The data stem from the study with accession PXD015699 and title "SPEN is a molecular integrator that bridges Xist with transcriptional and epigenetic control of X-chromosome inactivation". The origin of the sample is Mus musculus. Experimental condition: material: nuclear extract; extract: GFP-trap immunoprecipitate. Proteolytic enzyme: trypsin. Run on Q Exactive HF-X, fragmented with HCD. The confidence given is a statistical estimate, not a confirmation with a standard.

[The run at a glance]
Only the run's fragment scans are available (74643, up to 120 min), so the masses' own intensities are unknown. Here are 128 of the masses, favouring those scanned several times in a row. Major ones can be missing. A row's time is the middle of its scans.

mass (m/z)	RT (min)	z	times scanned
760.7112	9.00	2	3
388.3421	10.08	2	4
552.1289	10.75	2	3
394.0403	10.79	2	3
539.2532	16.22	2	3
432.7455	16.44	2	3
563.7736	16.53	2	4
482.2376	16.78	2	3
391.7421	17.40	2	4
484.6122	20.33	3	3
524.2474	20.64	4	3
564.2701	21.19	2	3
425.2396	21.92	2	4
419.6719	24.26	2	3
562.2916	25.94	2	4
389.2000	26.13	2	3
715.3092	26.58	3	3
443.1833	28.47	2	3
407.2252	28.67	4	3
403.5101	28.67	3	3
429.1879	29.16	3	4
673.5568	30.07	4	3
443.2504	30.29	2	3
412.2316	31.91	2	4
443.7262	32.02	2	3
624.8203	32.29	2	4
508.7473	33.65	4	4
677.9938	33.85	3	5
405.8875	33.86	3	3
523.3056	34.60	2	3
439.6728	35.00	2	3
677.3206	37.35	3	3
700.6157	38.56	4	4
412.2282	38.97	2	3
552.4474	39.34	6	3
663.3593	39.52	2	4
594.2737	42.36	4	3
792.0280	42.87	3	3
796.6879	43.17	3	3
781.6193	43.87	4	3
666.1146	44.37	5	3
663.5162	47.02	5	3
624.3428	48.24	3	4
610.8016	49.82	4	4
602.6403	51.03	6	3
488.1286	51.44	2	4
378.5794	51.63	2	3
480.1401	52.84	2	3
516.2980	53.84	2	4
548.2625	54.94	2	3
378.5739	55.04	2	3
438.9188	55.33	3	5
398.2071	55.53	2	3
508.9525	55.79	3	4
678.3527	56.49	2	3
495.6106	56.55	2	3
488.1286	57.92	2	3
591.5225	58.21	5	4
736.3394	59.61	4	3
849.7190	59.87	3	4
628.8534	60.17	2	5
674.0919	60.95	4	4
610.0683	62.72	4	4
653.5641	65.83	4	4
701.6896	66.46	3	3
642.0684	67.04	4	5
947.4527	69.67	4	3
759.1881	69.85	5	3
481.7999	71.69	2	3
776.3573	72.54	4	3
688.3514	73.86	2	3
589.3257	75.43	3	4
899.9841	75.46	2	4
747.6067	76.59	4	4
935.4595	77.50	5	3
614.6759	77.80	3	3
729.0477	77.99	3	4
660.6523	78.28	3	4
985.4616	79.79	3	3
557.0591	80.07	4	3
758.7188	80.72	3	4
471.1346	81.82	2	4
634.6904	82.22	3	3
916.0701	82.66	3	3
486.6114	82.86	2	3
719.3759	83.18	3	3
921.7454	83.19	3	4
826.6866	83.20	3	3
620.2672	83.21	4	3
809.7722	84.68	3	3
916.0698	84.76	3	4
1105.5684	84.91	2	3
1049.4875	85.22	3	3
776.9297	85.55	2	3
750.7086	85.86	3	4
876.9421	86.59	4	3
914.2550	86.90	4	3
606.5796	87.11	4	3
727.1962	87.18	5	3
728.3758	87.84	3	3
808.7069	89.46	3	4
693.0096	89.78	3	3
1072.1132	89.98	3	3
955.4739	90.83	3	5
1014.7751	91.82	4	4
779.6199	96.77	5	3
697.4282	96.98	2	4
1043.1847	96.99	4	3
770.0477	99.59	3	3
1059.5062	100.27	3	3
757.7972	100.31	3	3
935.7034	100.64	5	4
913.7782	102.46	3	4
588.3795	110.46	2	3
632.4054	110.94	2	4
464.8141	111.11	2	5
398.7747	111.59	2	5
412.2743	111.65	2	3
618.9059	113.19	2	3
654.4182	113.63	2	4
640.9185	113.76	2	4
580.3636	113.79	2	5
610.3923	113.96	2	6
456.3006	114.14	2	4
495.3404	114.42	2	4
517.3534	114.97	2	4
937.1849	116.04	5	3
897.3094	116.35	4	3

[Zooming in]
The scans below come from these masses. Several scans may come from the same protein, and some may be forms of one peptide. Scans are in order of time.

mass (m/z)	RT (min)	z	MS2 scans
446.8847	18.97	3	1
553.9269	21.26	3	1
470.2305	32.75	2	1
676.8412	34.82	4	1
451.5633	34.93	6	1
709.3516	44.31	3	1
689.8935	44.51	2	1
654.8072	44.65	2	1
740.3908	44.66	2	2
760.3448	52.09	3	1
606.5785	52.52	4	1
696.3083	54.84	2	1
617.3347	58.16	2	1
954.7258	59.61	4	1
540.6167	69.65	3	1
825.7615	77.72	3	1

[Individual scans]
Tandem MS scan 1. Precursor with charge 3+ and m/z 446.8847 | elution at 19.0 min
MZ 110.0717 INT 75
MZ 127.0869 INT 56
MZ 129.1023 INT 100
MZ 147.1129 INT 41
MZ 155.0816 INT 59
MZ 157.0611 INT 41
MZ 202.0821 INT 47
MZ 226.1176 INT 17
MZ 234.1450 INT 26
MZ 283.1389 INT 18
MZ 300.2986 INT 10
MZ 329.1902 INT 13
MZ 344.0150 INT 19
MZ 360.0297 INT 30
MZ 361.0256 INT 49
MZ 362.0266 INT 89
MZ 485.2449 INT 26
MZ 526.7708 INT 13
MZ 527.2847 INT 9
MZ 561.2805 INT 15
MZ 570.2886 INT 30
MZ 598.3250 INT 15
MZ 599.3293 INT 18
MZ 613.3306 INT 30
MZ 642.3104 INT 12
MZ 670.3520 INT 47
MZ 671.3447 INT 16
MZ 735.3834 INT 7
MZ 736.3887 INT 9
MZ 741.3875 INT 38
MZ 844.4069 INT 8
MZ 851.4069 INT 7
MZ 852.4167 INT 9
Peak identities: y1 +K at 147.1129, y2 +S at 234.1450, y5 +GGH at 485.2449, y6 +L at 598.3250, y7 +H at 735.3834, b2 +SN at 202.0821, y1-H2O at 129.1023, immonium H at 110.0717
First choice: SNSSIDHLGGHSK - near certain

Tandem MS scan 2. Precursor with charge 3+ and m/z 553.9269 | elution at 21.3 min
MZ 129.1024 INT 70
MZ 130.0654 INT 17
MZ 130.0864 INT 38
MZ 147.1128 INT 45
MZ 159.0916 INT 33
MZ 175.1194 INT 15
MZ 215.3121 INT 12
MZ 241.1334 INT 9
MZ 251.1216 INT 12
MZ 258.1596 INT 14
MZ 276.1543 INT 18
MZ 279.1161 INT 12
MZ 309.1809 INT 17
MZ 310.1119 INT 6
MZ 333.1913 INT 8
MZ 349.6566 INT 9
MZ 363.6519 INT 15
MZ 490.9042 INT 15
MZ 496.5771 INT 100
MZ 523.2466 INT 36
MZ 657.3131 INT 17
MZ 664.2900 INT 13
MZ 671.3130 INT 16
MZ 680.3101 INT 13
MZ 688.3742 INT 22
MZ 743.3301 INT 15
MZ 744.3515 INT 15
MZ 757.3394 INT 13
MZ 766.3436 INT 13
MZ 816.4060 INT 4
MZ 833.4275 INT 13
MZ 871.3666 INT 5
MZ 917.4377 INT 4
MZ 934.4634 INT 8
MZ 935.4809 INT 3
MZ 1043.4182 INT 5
Peak identities: y1 +K at 147.1128, y2 +W at 333.1913, y4^2 +RQ at 309.1809, y6 +TD at 833.4275, y7 +T at 934.4634, y11^2 at 744.3515, y11^3 at 496.5771, b3 +GDH at 310.1119, b6^2 +RME at 363.6519, b9 +TTD at 1043.4182, b11^2 +RQ at 664.2900, b12^2 +W at 757.3394, y1-H2O at 129.1024, y1-NH3 at 130.0864, y6-NH3 at 816.4060, y7-NH3 at 917.4377, y8-H2O^2 at 523.2466, immonium W at 159.0916
First choice: GDHRMETTDRQWK - near certain

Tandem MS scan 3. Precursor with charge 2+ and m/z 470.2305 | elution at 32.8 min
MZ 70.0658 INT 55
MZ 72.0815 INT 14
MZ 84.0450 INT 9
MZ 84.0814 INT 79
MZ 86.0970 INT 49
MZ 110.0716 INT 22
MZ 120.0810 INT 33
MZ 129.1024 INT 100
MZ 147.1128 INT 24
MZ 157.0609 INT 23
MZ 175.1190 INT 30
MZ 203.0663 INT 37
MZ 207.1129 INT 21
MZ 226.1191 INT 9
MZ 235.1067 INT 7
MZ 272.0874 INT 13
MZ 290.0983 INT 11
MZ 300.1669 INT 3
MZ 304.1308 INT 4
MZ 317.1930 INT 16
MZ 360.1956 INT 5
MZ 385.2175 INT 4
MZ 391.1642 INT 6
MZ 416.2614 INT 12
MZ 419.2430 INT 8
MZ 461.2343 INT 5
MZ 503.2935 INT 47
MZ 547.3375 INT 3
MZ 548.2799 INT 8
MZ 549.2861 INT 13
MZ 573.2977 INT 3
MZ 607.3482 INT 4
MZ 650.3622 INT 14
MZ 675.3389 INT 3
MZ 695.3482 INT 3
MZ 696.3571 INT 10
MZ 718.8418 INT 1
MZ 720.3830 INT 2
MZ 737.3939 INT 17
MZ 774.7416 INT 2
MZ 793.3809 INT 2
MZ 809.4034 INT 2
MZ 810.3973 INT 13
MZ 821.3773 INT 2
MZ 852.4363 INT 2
Peak identities: y1 +R at 175.1190, y3 +AA at 317.1930, y4 +V at 416.2614, y5 +S at 503.2935, y6 +F at 650.3622, y7 +S at 737.3939, b2 +SD at 203.0663, b3 +S at 290.0983, y3-NH3 at 300.1669, y7-H2O^2 at 360.1956, b3-H2O at 272.0874, immonium V at 72.0815, immonium F at 120.0810
First choice: SDSFSVAAR - near certain

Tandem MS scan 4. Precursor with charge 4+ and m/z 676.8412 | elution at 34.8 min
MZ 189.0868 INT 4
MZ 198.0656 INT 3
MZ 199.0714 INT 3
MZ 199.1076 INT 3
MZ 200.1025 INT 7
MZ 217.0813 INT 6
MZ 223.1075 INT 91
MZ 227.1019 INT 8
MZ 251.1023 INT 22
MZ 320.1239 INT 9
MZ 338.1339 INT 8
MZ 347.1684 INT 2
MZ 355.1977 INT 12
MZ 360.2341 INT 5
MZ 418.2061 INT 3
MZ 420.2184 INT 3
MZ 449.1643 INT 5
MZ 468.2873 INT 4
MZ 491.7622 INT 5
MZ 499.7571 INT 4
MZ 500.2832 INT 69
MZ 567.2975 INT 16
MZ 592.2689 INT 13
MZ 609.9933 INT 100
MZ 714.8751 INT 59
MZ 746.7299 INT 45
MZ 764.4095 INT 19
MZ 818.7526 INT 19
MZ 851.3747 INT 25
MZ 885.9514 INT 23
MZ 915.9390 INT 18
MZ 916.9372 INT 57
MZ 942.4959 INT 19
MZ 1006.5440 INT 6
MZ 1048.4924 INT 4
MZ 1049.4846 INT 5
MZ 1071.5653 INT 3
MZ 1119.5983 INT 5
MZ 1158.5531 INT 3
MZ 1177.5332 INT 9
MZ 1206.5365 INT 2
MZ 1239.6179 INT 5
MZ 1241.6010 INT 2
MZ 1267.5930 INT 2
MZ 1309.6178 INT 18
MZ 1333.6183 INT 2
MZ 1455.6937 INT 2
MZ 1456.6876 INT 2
Peak identities: y8^2 at 500.2832, y11^3 +SGD at 420.2184, y13^2 +GL at 714.8751, y14^2 +V at 764.4095, y16^2 +NE at 885.9514, y17^2 +I at 942.4959, y18^2 +K at 1006.5440, y20^2 +PE at 1119.5983, y20^3 at 746.7299, y22^3 +SE at 818.7526, b2 +SY at 251.1023, b3 +S at 338.1339, b9 at 1048.4924, b10 +E at 1177.5332, b12 +VG at 1333.6183, y11-NH3 at 1241.6010, b3-H2O at 320.1239, b4-H2O at 449.1643, a2 at 223.1075, int. SE-CO at 189.0868, int. SE-H2O at 199.0714, int. PT at 199.1076, int. SE at 217.0813, int. EP at 227.1019, int. PEK at 355.1977
First choice: SYSEPEKINEVGLSGDHRPHPTVR - near certain

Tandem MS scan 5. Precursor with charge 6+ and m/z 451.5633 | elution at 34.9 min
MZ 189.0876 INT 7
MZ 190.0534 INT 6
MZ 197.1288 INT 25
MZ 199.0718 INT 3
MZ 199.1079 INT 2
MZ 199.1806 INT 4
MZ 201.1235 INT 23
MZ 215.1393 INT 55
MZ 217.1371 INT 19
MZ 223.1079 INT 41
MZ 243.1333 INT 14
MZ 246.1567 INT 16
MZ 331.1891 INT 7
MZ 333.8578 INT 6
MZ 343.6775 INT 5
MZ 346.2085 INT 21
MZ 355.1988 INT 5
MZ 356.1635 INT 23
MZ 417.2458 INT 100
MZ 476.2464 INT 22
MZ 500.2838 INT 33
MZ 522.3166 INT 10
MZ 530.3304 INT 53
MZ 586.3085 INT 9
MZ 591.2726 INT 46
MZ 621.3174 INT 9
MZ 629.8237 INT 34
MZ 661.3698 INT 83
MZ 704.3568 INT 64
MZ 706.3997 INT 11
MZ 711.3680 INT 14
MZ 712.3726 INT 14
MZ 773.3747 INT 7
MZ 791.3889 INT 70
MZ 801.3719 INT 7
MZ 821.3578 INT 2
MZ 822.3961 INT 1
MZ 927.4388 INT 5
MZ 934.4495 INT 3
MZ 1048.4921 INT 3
Peak identities: y6 at 706.3997, y8^2 +HR at 500.2838, y8^3 at 333.8578, y10^2 +GD at 586.3085, y11^2 +S at 629.8237, b8 at 934.4495, b9 +N at 1048.4921, a2 at 223.1079
First choice: SYSEPEKINEVGLSGDHRPHPTVR - very likely

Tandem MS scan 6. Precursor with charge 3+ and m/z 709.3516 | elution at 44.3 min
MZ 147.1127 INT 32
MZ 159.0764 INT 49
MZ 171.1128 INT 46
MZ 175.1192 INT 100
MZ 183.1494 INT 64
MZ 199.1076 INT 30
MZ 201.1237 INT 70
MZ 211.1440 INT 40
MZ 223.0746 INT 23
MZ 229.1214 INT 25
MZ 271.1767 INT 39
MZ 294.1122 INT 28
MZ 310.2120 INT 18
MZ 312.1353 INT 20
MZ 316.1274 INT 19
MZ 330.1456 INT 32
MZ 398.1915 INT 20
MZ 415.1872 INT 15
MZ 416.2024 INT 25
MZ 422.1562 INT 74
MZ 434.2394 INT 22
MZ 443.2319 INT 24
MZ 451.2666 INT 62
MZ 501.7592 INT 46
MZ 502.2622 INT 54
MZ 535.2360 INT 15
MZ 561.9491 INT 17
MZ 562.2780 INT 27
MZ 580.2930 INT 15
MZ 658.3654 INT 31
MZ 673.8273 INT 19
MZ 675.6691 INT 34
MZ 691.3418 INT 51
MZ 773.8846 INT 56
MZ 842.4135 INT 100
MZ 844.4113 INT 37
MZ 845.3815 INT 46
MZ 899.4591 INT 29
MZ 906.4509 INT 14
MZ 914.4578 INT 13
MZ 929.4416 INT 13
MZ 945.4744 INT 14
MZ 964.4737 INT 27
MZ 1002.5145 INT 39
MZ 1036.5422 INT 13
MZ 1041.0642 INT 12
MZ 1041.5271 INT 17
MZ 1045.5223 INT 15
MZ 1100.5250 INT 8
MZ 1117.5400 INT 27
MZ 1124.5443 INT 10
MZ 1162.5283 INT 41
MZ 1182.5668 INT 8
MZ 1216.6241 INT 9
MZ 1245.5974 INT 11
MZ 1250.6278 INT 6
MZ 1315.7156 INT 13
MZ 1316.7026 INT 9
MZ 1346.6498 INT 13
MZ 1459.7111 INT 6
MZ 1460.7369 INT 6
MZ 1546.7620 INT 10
Peak identities: y1 +K at 147.1127, y5 at 502.2622, y6 +R at 658.3654, y9 +GTW at 1002.5145, y9^2 at 501.7592, y10 +D at 1117.5400, y11 +Q at 1245.5974, y12 +T at 1346.6498, y12^2 at 673.8273, y14 +SL at 1546.7620, y14^2 at 773.8846, y15^2 +H at 842.4135, y17^2 +ML at 964.4737, y18^3 +P at 675.6691, b2 +TP at 199.1076, b3 +M at 330.1456, b4 +L at 443.2319, b5 +H at 580.2930, b10 at 1124.5443, b3-H2O at 312.1353, b5-H2O at 562.2780, a2 at 171.1128, int. LHSL at 451.2666
First choice: TPMLHSLTQDGTWRPGNSK - near certain

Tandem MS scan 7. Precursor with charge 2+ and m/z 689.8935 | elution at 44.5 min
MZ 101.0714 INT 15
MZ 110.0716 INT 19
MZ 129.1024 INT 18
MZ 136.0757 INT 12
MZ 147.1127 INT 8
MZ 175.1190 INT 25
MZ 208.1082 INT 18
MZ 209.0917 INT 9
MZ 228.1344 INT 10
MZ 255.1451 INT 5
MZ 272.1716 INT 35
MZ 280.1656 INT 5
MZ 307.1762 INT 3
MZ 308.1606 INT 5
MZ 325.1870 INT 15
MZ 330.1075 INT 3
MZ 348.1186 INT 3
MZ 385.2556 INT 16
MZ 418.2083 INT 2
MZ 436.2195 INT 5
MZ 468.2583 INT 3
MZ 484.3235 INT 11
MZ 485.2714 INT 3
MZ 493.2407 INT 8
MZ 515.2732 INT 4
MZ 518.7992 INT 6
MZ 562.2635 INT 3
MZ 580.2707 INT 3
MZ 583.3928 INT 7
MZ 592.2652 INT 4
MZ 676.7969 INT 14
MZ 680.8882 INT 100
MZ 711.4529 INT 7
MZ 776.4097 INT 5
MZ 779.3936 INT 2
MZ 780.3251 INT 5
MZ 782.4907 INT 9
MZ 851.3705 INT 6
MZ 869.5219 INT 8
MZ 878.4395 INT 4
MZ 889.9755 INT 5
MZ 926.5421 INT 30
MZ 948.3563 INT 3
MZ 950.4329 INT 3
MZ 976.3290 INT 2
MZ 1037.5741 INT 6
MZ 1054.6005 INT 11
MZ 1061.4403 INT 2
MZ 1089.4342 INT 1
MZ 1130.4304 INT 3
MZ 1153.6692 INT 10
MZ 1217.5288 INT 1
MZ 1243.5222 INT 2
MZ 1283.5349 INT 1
Peak identities: y1 +R at 175.1190, y2 +P at 272.1716, y3 +I at 385.2556, y4 +V at 484.3235, y5 +V at 583.3928, y6 +Q at 711.4529, y7 +A at 782.4907, y8 +S at 869.5219, y9 +G at 926.5421, y10 +Q at 1054.6005, y11 +V at 1153.6692, b3 +QPV at 325.1870, y2-NH3 at 255.1451, y10-NH3 at 1037.5741, y10-H2O^2 at 518.7992, b2-H2O at 208.1082, b2-NH3 at 209.0917, b3-H2O at 307.1762, b3-NH3 at 308.1606, b4-NH3 at 436.2195, b5-NH3 at 493.2407, b6-NH3 at 580.2707, b9-NH3 at 878.4395, a1 at 101.0714, prec-H2O^2 at 680.8882, int. VQ at 228.1344
First choice: QPVQGSAQVVIPR - near certain

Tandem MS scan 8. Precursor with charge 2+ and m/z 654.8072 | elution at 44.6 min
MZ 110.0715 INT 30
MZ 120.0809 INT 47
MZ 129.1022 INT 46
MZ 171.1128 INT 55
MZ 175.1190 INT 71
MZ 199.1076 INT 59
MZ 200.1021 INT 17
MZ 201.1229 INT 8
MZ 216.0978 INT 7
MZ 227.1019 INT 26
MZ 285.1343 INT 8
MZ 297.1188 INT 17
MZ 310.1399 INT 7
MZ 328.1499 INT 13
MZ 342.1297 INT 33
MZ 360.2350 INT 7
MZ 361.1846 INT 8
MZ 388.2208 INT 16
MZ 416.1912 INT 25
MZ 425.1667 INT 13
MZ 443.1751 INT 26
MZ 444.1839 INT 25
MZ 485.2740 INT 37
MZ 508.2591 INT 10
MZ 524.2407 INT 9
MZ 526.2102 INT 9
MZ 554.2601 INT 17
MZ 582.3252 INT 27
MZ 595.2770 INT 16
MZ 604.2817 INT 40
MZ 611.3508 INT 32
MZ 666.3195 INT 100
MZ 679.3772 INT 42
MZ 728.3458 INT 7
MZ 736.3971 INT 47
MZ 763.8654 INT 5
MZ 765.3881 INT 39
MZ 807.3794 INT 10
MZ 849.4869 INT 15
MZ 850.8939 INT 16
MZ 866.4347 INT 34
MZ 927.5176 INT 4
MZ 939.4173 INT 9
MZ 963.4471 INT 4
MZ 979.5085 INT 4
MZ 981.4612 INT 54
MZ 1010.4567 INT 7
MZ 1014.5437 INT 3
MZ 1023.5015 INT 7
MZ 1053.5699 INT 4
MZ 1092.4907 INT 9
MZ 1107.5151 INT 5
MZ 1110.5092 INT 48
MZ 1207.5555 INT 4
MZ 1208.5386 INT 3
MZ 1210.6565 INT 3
Peak identities: y1 +R at 175.1190, y3 +AD at 361.1846, y6 +GTF at 666.3195, y7 +V at 765.3881, y8 +T at 866.4347, y9 +D at 981.4612, y10 +E at 1110.5092, y11 +P at 1207.5555, y11^2 at 604.2817, b2 +TP at 199.1076, b3 +E at 328.1499, b4 +D at 443.1751, y9-H2O at 963.4471, y10-H2O at 1092.4907, y11-H2O^2 at 595.2770, b3-H2O at 310.1399, b4-H2O at 425.1667, b5-H2O at 526.2102, a2 at 171.1128, int. TV at 201.1229, int. PE at 227.1019, int. PED at 342.1297, immonium F at 120.0809
First choice: TPEDTVGTFADR - near certain

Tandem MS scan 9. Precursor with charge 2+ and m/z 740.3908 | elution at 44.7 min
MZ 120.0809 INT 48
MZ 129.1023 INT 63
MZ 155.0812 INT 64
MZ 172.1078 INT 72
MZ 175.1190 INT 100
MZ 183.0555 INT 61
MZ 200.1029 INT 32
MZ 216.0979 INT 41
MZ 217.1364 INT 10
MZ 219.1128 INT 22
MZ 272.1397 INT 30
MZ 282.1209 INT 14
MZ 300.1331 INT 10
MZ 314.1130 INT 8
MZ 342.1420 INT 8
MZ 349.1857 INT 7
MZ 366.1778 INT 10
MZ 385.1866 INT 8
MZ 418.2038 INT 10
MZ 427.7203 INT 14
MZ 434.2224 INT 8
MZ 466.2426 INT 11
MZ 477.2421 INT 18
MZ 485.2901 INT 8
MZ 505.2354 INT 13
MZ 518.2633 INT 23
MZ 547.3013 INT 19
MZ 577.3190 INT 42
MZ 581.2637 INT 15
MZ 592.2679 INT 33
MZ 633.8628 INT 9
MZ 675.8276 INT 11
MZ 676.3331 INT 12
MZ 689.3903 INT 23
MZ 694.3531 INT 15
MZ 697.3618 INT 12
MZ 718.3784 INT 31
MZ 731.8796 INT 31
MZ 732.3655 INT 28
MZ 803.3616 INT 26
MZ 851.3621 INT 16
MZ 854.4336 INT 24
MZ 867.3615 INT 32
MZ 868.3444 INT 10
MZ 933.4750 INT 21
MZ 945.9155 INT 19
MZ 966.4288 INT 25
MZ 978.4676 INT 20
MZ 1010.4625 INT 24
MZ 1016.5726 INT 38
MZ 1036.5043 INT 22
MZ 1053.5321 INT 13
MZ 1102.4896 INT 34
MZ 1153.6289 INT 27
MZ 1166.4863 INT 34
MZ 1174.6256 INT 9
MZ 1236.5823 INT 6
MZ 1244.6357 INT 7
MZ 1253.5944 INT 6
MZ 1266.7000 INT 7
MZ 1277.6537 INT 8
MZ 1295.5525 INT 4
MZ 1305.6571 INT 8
Peak identities: y1 +R at 175.1190, y3 +QM at 434.2224, y4 +I at 547.3013, y5 +E at 676.3331, b2 +FA at 219.1128, b8 at 933.4750, b10 +IQ at 1174.6256, b11 +M at 1305.6571, y10-NH3 at 1244.6357, prec-NH3^2 at 731.8796, immonium F at 120.0809
First choice: FATTLRNEIQMR - near certain

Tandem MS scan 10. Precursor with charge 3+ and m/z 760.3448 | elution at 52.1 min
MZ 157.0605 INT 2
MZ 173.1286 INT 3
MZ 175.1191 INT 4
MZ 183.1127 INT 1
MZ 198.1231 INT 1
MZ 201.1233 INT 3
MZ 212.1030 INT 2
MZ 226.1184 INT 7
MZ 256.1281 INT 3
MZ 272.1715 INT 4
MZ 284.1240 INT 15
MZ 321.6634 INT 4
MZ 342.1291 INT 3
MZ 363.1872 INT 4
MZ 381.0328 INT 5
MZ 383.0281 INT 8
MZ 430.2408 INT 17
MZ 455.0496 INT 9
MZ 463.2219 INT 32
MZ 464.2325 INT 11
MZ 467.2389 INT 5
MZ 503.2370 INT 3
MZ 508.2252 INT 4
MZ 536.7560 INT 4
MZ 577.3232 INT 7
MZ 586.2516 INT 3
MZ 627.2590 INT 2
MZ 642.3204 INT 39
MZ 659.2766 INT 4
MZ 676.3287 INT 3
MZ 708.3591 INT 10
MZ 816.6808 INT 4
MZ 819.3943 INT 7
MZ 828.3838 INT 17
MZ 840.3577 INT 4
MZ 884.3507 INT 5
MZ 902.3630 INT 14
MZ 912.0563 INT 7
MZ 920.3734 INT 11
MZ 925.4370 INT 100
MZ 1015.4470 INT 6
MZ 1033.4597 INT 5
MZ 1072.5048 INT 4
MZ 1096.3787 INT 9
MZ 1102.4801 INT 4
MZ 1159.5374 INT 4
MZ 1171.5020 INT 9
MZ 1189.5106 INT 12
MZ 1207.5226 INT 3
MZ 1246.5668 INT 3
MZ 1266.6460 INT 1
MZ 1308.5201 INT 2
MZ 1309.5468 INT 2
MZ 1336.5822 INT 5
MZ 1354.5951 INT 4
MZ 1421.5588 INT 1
Peak identities: y1 +R at 175.1191, y2 +P at 272.1715, y4 +SA at 430.2408, y6 +PD at 642.3204, y6^2 at 321.6634, y8 +GE at 828.3838, y9 +P at 925.4370, y9^2 at 463.2219, y10 +F at 1072.5048, y10^2 at 536.7560, y11 +S at 1159.5374, y12 +S at 1246.5668, b6 at 659.2766, b9 +SSS at 920.3734, b10 +L at 1033.4597, b12 +SS at 1207.5226, b13 +F at 1354.5951, b9-H2O at 902.3630, b10-H2O at 1015.4470, b10-H2O^2 at 508.2252, b11-H2O at 1102.4801, b12-H2O at 1189.5106, b13-H2O at 1336.5822, int. SL-CO at 173.1286, int. SL-H2O at 183.1127, int. SL at 201.1233, int. SAP at 256.1281, int. PGE at 284.1240, int. EPD at 342.1291
First choice: TFDHSASSSLSSFPGEPDSAPR - near certain

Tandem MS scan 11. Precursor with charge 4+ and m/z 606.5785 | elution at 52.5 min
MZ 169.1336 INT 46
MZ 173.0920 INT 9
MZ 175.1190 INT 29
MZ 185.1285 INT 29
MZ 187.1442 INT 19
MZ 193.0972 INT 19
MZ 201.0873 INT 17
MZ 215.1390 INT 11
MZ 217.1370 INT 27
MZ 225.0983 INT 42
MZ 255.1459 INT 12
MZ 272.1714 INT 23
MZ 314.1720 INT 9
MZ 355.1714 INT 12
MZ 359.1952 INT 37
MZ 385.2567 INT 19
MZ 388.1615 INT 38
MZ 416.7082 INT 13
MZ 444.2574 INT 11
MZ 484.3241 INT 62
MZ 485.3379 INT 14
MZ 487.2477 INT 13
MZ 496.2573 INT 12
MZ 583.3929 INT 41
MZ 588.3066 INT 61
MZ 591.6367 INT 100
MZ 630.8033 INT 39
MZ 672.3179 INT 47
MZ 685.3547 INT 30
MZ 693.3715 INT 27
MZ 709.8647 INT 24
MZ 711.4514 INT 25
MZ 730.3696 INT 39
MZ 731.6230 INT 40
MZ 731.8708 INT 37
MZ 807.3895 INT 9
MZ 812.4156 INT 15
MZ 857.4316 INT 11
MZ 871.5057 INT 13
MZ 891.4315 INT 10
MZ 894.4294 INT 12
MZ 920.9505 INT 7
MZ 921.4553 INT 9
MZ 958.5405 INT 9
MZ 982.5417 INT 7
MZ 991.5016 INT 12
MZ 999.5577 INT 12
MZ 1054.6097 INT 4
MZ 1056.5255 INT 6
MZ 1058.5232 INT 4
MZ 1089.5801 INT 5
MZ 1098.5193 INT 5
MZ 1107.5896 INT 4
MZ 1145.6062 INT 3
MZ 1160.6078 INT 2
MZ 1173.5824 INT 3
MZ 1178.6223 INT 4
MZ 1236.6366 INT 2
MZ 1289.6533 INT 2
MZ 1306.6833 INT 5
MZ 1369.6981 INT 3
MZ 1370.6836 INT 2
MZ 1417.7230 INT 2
Against scan 7, this peptide measures about 1044.51 Da heavier. Recurring here: that scan's y1, y2, y3, y4, y5, y6 and y10. Moved by the same mass: scan 7's b3 to 1369.6981 (b12 here).
Peak identities: y1 +R at 175.1190, y2 +P at 272.1714, y3 +I at 385.2567, y4 +V at 484.3241, y5 +V at 583.3929, y6 +Q at 711.4514, y10 at 1054.6097, b2 +SH at 225.0983, b3 +Y at 388.1615, b10 at 1173.5824, b12 +PV at 1369.6981, b12^2 at 685.3547, b17^2 at 920.9505, y2-NH3 at 255.1459, b17^2 13C at 921.4553
First choice: SHYFPGSLRQPVQGSAQVVIPR - very likely

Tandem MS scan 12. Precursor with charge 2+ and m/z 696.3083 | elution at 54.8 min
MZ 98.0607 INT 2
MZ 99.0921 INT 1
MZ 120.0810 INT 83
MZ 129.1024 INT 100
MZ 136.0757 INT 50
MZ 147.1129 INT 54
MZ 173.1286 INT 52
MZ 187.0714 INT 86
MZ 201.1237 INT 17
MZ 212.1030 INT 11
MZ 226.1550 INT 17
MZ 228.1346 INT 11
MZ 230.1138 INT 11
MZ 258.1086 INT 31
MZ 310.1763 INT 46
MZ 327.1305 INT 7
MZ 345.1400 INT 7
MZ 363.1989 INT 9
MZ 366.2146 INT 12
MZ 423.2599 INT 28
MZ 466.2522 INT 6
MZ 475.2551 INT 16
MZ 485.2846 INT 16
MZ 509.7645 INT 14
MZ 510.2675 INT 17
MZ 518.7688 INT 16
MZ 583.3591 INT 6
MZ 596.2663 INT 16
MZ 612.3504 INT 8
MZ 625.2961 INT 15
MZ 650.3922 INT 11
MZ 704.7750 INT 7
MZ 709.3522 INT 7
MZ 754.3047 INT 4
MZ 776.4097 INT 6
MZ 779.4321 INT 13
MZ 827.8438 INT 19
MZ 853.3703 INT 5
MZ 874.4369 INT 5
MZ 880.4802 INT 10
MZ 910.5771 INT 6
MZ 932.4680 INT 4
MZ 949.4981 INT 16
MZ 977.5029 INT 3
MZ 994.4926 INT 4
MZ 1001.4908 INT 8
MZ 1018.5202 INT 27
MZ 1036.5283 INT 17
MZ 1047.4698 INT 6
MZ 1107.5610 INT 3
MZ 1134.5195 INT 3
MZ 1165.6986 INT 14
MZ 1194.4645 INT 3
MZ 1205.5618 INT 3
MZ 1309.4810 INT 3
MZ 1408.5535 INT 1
Peak identities: y1 +K at 147.1129, y2 +Y at 310.1763, y3 +L at 423.2599, y5 +NI at 650.3922, y6 +E at 779.4321, y7 +T at 880.4802, y8 +S(+79.97) at 1047.4698, y9 +S at 1134.5195, y10 +A at 1205.5618, b2 +AD at 187.0714, b3 +A at 258.1086, b4 +S at 345.1400, y1-H2O at 129.1024, y8-H3PO4 at 949.4981, y8-H3PO4^2 at 475.2551, y9-H3PO4 at 1036.5283, y9-H3PO4^2 at 518.7688, y10-H3PO4 at 1107.5610, b4-H2O at 327.1305, a3 at 230.1138, int. NI at 228.1346, immonium Y at 136.0757
First choice: ADASS(+79.97)TENILYK - near certain

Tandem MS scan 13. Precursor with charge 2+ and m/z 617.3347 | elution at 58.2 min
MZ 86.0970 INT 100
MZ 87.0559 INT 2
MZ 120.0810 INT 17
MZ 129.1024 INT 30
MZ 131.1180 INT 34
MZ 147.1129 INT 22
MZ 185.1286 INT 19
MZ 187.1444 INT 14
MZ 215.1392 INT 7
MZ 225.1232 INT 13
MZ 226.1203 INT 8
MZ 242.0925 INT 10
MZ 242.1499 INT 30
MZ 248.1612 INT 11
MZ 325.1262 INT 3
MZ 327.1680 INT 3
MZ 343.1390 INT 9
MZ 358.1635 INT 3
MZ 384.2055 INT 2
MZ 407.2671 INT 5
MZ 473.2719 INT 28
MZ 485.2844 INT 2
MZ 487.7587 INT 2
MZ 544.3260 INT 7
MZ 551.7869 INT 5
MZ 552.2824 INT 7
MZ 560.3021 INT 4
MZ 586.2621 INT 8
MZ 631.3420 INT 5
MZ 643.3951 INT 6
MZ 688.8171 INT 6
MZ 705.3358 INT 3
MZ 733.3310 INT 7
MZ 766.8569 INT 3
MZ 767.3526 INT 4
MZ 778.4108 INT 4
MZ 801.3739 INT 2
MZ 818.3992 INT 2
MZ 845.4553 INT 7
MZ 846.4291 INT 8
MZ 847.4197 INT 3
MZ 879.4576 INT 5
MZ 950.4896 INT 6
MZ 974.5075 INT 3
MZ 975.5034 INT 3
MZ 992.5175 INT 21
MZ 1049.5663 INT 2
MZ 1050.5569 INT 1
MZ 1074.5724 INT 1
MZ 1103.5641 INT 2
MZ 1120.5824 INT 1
Peak identities: y1 +K at 147.1129, y3 +FL at 407.2671, y4 +H at 544.3260, y5 +V at 643.3951, y7 +SD at 845.4553, y8 +F at 992.5175, y9 +Q at 1120.5824, b2 +LQ at 242.1499, y1-H2O at 129.1024, y8-H2O at 974.5075, y8-NH3 at 975.5034, y8-H2O^2 at 487.7587, y9-NH3 at 1103.5641, y9-H2O^2 at 551.7869, y9-NH3^2 at 552.2824, b2-NH3 at 225.1232, int. VHF at 384.2055, immonium L/I at 86.0970, immonium F at 120.0810
First choice: LQFSDVHFLK - near certain

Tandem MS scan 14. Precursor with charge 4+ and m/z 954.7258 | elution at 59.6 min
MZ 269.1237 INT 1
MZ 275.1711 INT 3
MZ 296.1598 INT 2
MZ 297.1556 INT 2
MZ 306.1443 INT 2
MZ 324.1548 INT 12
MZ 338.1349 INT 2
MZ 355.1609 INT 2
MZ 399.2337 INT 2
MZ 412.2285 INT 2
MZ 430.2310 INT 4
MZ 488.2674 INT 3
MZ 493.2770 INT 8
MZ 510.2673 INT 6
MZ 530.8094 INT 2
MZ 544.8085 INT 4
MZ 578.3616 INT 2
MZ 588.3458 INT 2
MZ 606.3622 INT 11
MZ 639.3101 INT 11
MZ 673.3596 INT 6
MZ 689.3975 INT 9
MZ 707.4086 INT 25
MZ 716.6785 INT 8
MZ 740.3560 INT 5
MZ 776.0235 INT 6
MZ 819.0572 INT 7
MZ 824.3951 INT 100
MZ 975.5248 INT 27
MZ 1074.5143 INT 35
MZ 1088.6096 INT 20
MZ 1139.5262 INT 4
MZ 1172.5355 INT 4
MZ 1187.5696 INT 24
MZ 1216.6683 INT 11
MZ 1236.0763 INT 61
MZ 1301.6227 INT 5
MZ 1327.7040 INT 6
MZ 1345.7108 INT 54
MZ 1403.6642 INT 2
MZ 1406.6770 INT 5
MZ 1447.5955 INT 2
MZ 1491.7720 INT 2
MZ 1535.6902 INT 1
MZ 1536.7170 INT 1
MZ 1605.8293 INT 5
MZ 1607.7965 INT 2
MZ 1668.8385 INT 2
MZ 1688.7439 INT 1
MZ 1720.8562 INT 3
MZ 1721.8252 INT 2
Peak identities: y2 +QK at 275.1711, y3 +H at 412.2285, y13 at 1491.7720, y14 +N at 1605.8293, y15 +D at 1720.8562, y19^2 at 1074.5143, y19^3 at 716.6785, y21^2 +PE at 1187.5696, y22^3 +P at 824.3951, b4 at 493.2770, b5 +I at 606.3622, b6 +T at 707.4086, b10 at 975.5248, b10^2 at 488.2674, b11 +L at 1088.6096, b11^2 at 544.8085, b12 +Q at 1216.6683, b13 +E at 1345.7108, b13^2 at 673.3596, y32-H2O^2 at 1721.8252, b5-H2O at 588.3458, b6-H2O at 689.3975, b13-H2O at 1327.7040, a5 at 578.3616, int. PGGG at 269.1237, int. EPP-H2O at 306.1443, int. EPP at 324.1548, int. QEP at 355.1609, int. PGGGLQ at 510.2673
First choice: ELLHITPGGGLQEPPEPSQDDNPTQVRWPGSAHQK - very likely

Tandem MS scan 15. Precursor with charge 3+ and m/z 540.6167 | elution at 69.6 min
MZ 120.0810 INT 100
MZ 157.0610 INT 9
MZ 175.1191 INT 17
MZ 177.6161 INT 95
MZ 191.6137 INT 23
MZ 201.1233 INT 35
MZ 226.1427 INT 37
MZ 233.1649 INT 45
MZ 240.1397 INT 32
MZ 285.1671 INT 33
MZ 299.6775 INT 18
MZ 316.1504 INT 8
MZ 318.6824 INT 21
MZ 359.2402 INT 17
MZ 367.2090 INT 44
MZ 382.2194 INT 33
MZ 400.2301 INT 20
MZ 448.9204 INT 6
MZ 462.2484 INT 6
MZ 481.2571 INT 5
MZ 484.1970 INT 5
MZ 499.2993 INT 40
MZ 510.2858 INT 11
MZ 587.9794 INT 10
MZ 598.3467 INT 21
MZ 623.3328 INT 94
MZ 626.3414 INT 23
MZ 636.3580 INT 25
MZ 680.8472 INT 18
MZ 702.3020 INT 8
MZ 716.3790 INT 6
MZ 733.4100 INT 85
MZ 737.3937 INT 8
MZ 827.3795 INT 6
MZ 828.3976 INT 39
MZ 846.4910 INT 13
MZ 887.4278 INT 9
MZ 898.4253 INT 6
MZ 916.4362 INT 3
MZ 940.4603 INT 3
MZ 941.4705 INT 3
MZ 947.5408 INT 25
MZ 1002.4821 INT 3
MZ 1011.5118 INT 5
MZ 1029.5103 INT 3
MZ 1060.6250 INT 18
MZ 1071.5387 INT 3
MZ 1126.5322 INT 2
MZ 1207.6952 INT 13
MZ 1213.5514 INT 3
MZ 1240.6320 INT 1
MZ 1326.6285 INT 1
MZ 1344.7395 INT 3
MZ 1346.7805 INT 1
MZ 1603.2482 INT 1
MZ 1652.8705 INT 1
Peak identities: y1 +R at 175.1191, y3 +QP at 400.2301, y4 +V at 499.2993, y5 +H at 636.3580, y5^2 at 318.6824, y6 +P at 733.4100, y6^2 at 367.2090, y7 +L at 846.4910, y8 +T at 947.5408, y9 +I at 1060.6250, y10 +F at 1207.6952, y11^3 +H at 448.9204, y3-H2O at 382.2194, y6-NH3 at 716.3790, int. PHVQ at 462.2484, immonium F at 120.0810
First choice: M(+15.99)QHFITLPHVQPR - very likely

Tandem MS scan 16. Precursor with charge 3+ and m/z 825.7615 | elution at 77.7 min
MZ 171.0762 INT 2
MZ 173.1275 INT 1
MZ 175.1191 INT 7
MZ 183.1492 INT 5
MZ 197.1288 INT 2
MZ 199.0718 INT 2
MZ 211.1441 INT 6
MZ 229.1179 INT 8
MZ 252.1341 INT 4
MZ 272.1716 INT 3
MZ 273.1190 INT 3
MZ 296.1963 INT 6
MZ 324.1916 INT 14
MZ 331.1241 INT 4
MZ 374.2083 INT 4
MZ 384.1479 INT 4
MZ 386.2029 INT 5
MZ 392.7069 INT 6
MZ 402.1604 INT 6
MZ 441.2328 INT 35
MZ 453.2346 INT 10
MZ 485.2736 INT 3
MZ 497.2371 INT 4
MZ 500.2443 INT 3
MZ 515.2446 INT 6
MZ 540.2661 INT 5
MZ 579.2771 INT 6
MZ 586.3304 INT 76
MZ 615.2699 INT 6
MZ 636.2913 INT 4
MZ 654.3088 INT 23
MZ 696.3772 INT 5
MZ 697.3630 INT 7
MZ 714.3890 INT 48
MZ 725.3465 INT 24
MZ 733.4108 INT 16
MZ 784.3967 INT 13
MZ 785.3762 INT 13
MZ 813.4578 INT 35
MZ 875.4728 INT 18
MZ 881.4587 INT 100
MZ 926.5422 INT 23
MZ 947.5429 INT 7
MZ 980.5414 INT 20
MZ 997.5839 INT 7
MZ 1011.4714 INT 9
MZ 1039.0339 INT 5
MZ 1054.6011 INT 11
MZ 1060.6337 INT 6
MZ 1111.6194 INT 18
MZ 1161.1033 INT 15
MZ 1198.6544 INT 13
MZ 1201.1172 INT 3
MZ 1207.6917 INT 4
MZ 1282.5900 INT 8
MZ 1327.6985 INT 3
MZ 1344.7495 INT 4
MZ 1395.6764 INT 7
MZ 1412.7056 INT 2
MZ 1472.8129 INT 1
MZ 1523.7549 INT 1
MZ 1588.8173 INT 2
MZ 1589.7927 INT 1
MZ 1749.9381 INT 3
Compared with scan 15, this peptide measures about 855.43 Da heavier. The peaks in common include that scan's y1, y6, y8, y9 and y10.
Peak identities: y1 +R at 175.1191, y2 +P at 272.1716, y6 at 733.4108, y8 +TL at 947.5429, y9 +I at 1060.6337, y10 +F at 1207.6917, y11 +H at 1344.7495, y12 +Q at 1472.8129, y15^2 +ASM at 881.4587, y18^2 +SDL at 1039.0339, y20^2 +PF at 1161.1033, b3 +GPP at 252.1341, b8 at 785.3762, y21-NH3^2 at 1201.1172
First choice: GPPFSDLASMQHFITLPHVQPR - near certain

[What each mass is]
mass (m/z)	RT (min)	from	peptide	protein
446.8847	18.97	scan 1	SNSSIDHLGGHSK	Shroom2
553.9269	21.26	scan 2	GDHRMETTDRQWK	Shroom2
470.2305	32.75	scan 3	SDSFSVAAR	Shroom2
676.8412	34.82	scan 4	SYSEPEKINEVGLSGDHRPHPTVR	Shroom2
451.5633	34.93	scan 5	SYSEPEKINEVGLSGDHRPHPTVR	Shroom2
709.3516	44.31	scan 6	TPMLHSLTQDGTWRPGNSK	Shroom2
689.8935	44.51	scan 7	QPVQGSAQVVIPR	Shroom2
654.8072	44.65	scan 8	TPEDTVGTFADR	Shroom2
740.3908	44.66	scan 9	FATTLRNEIQMR	Shroom2
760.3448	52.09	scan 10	TFDHSASSSLSSFPGEPDSAPR	Shroom2
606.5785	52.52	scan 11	SHYFPGSLRQPVQGSAQVVIPR	Shroom2
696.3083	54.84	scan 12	ADASS(+79.97)TENILYK	Shroom2
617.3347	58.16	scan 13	LQFSDVHFLK	Shroom2
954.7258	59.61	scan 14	ELLHITPGGGLQEPPEPSQDDNPTQVRWPGSAHQK	Shroom2
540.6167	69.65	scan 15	M(+15.99)QHFITLPHVQPR	Shroom2
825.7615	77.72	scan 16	GPPFSDLASMQHFITLPHVQPR	Shroom2

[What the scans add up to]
- Scans 1, 2, 3, 4, 5, 6, 7, 8, 9, 10, 11, 12, 13, 14, 15 and 16: 15 peptides of Protein Shroom2 (Shroom2, A2ALU4). These scans cover residues 198-210, 232-243, 328-336, 343-377, 419-428, 452-486, 493-514, 606-624, 648-659, 739-760 and 796-831 of its 1481 residues.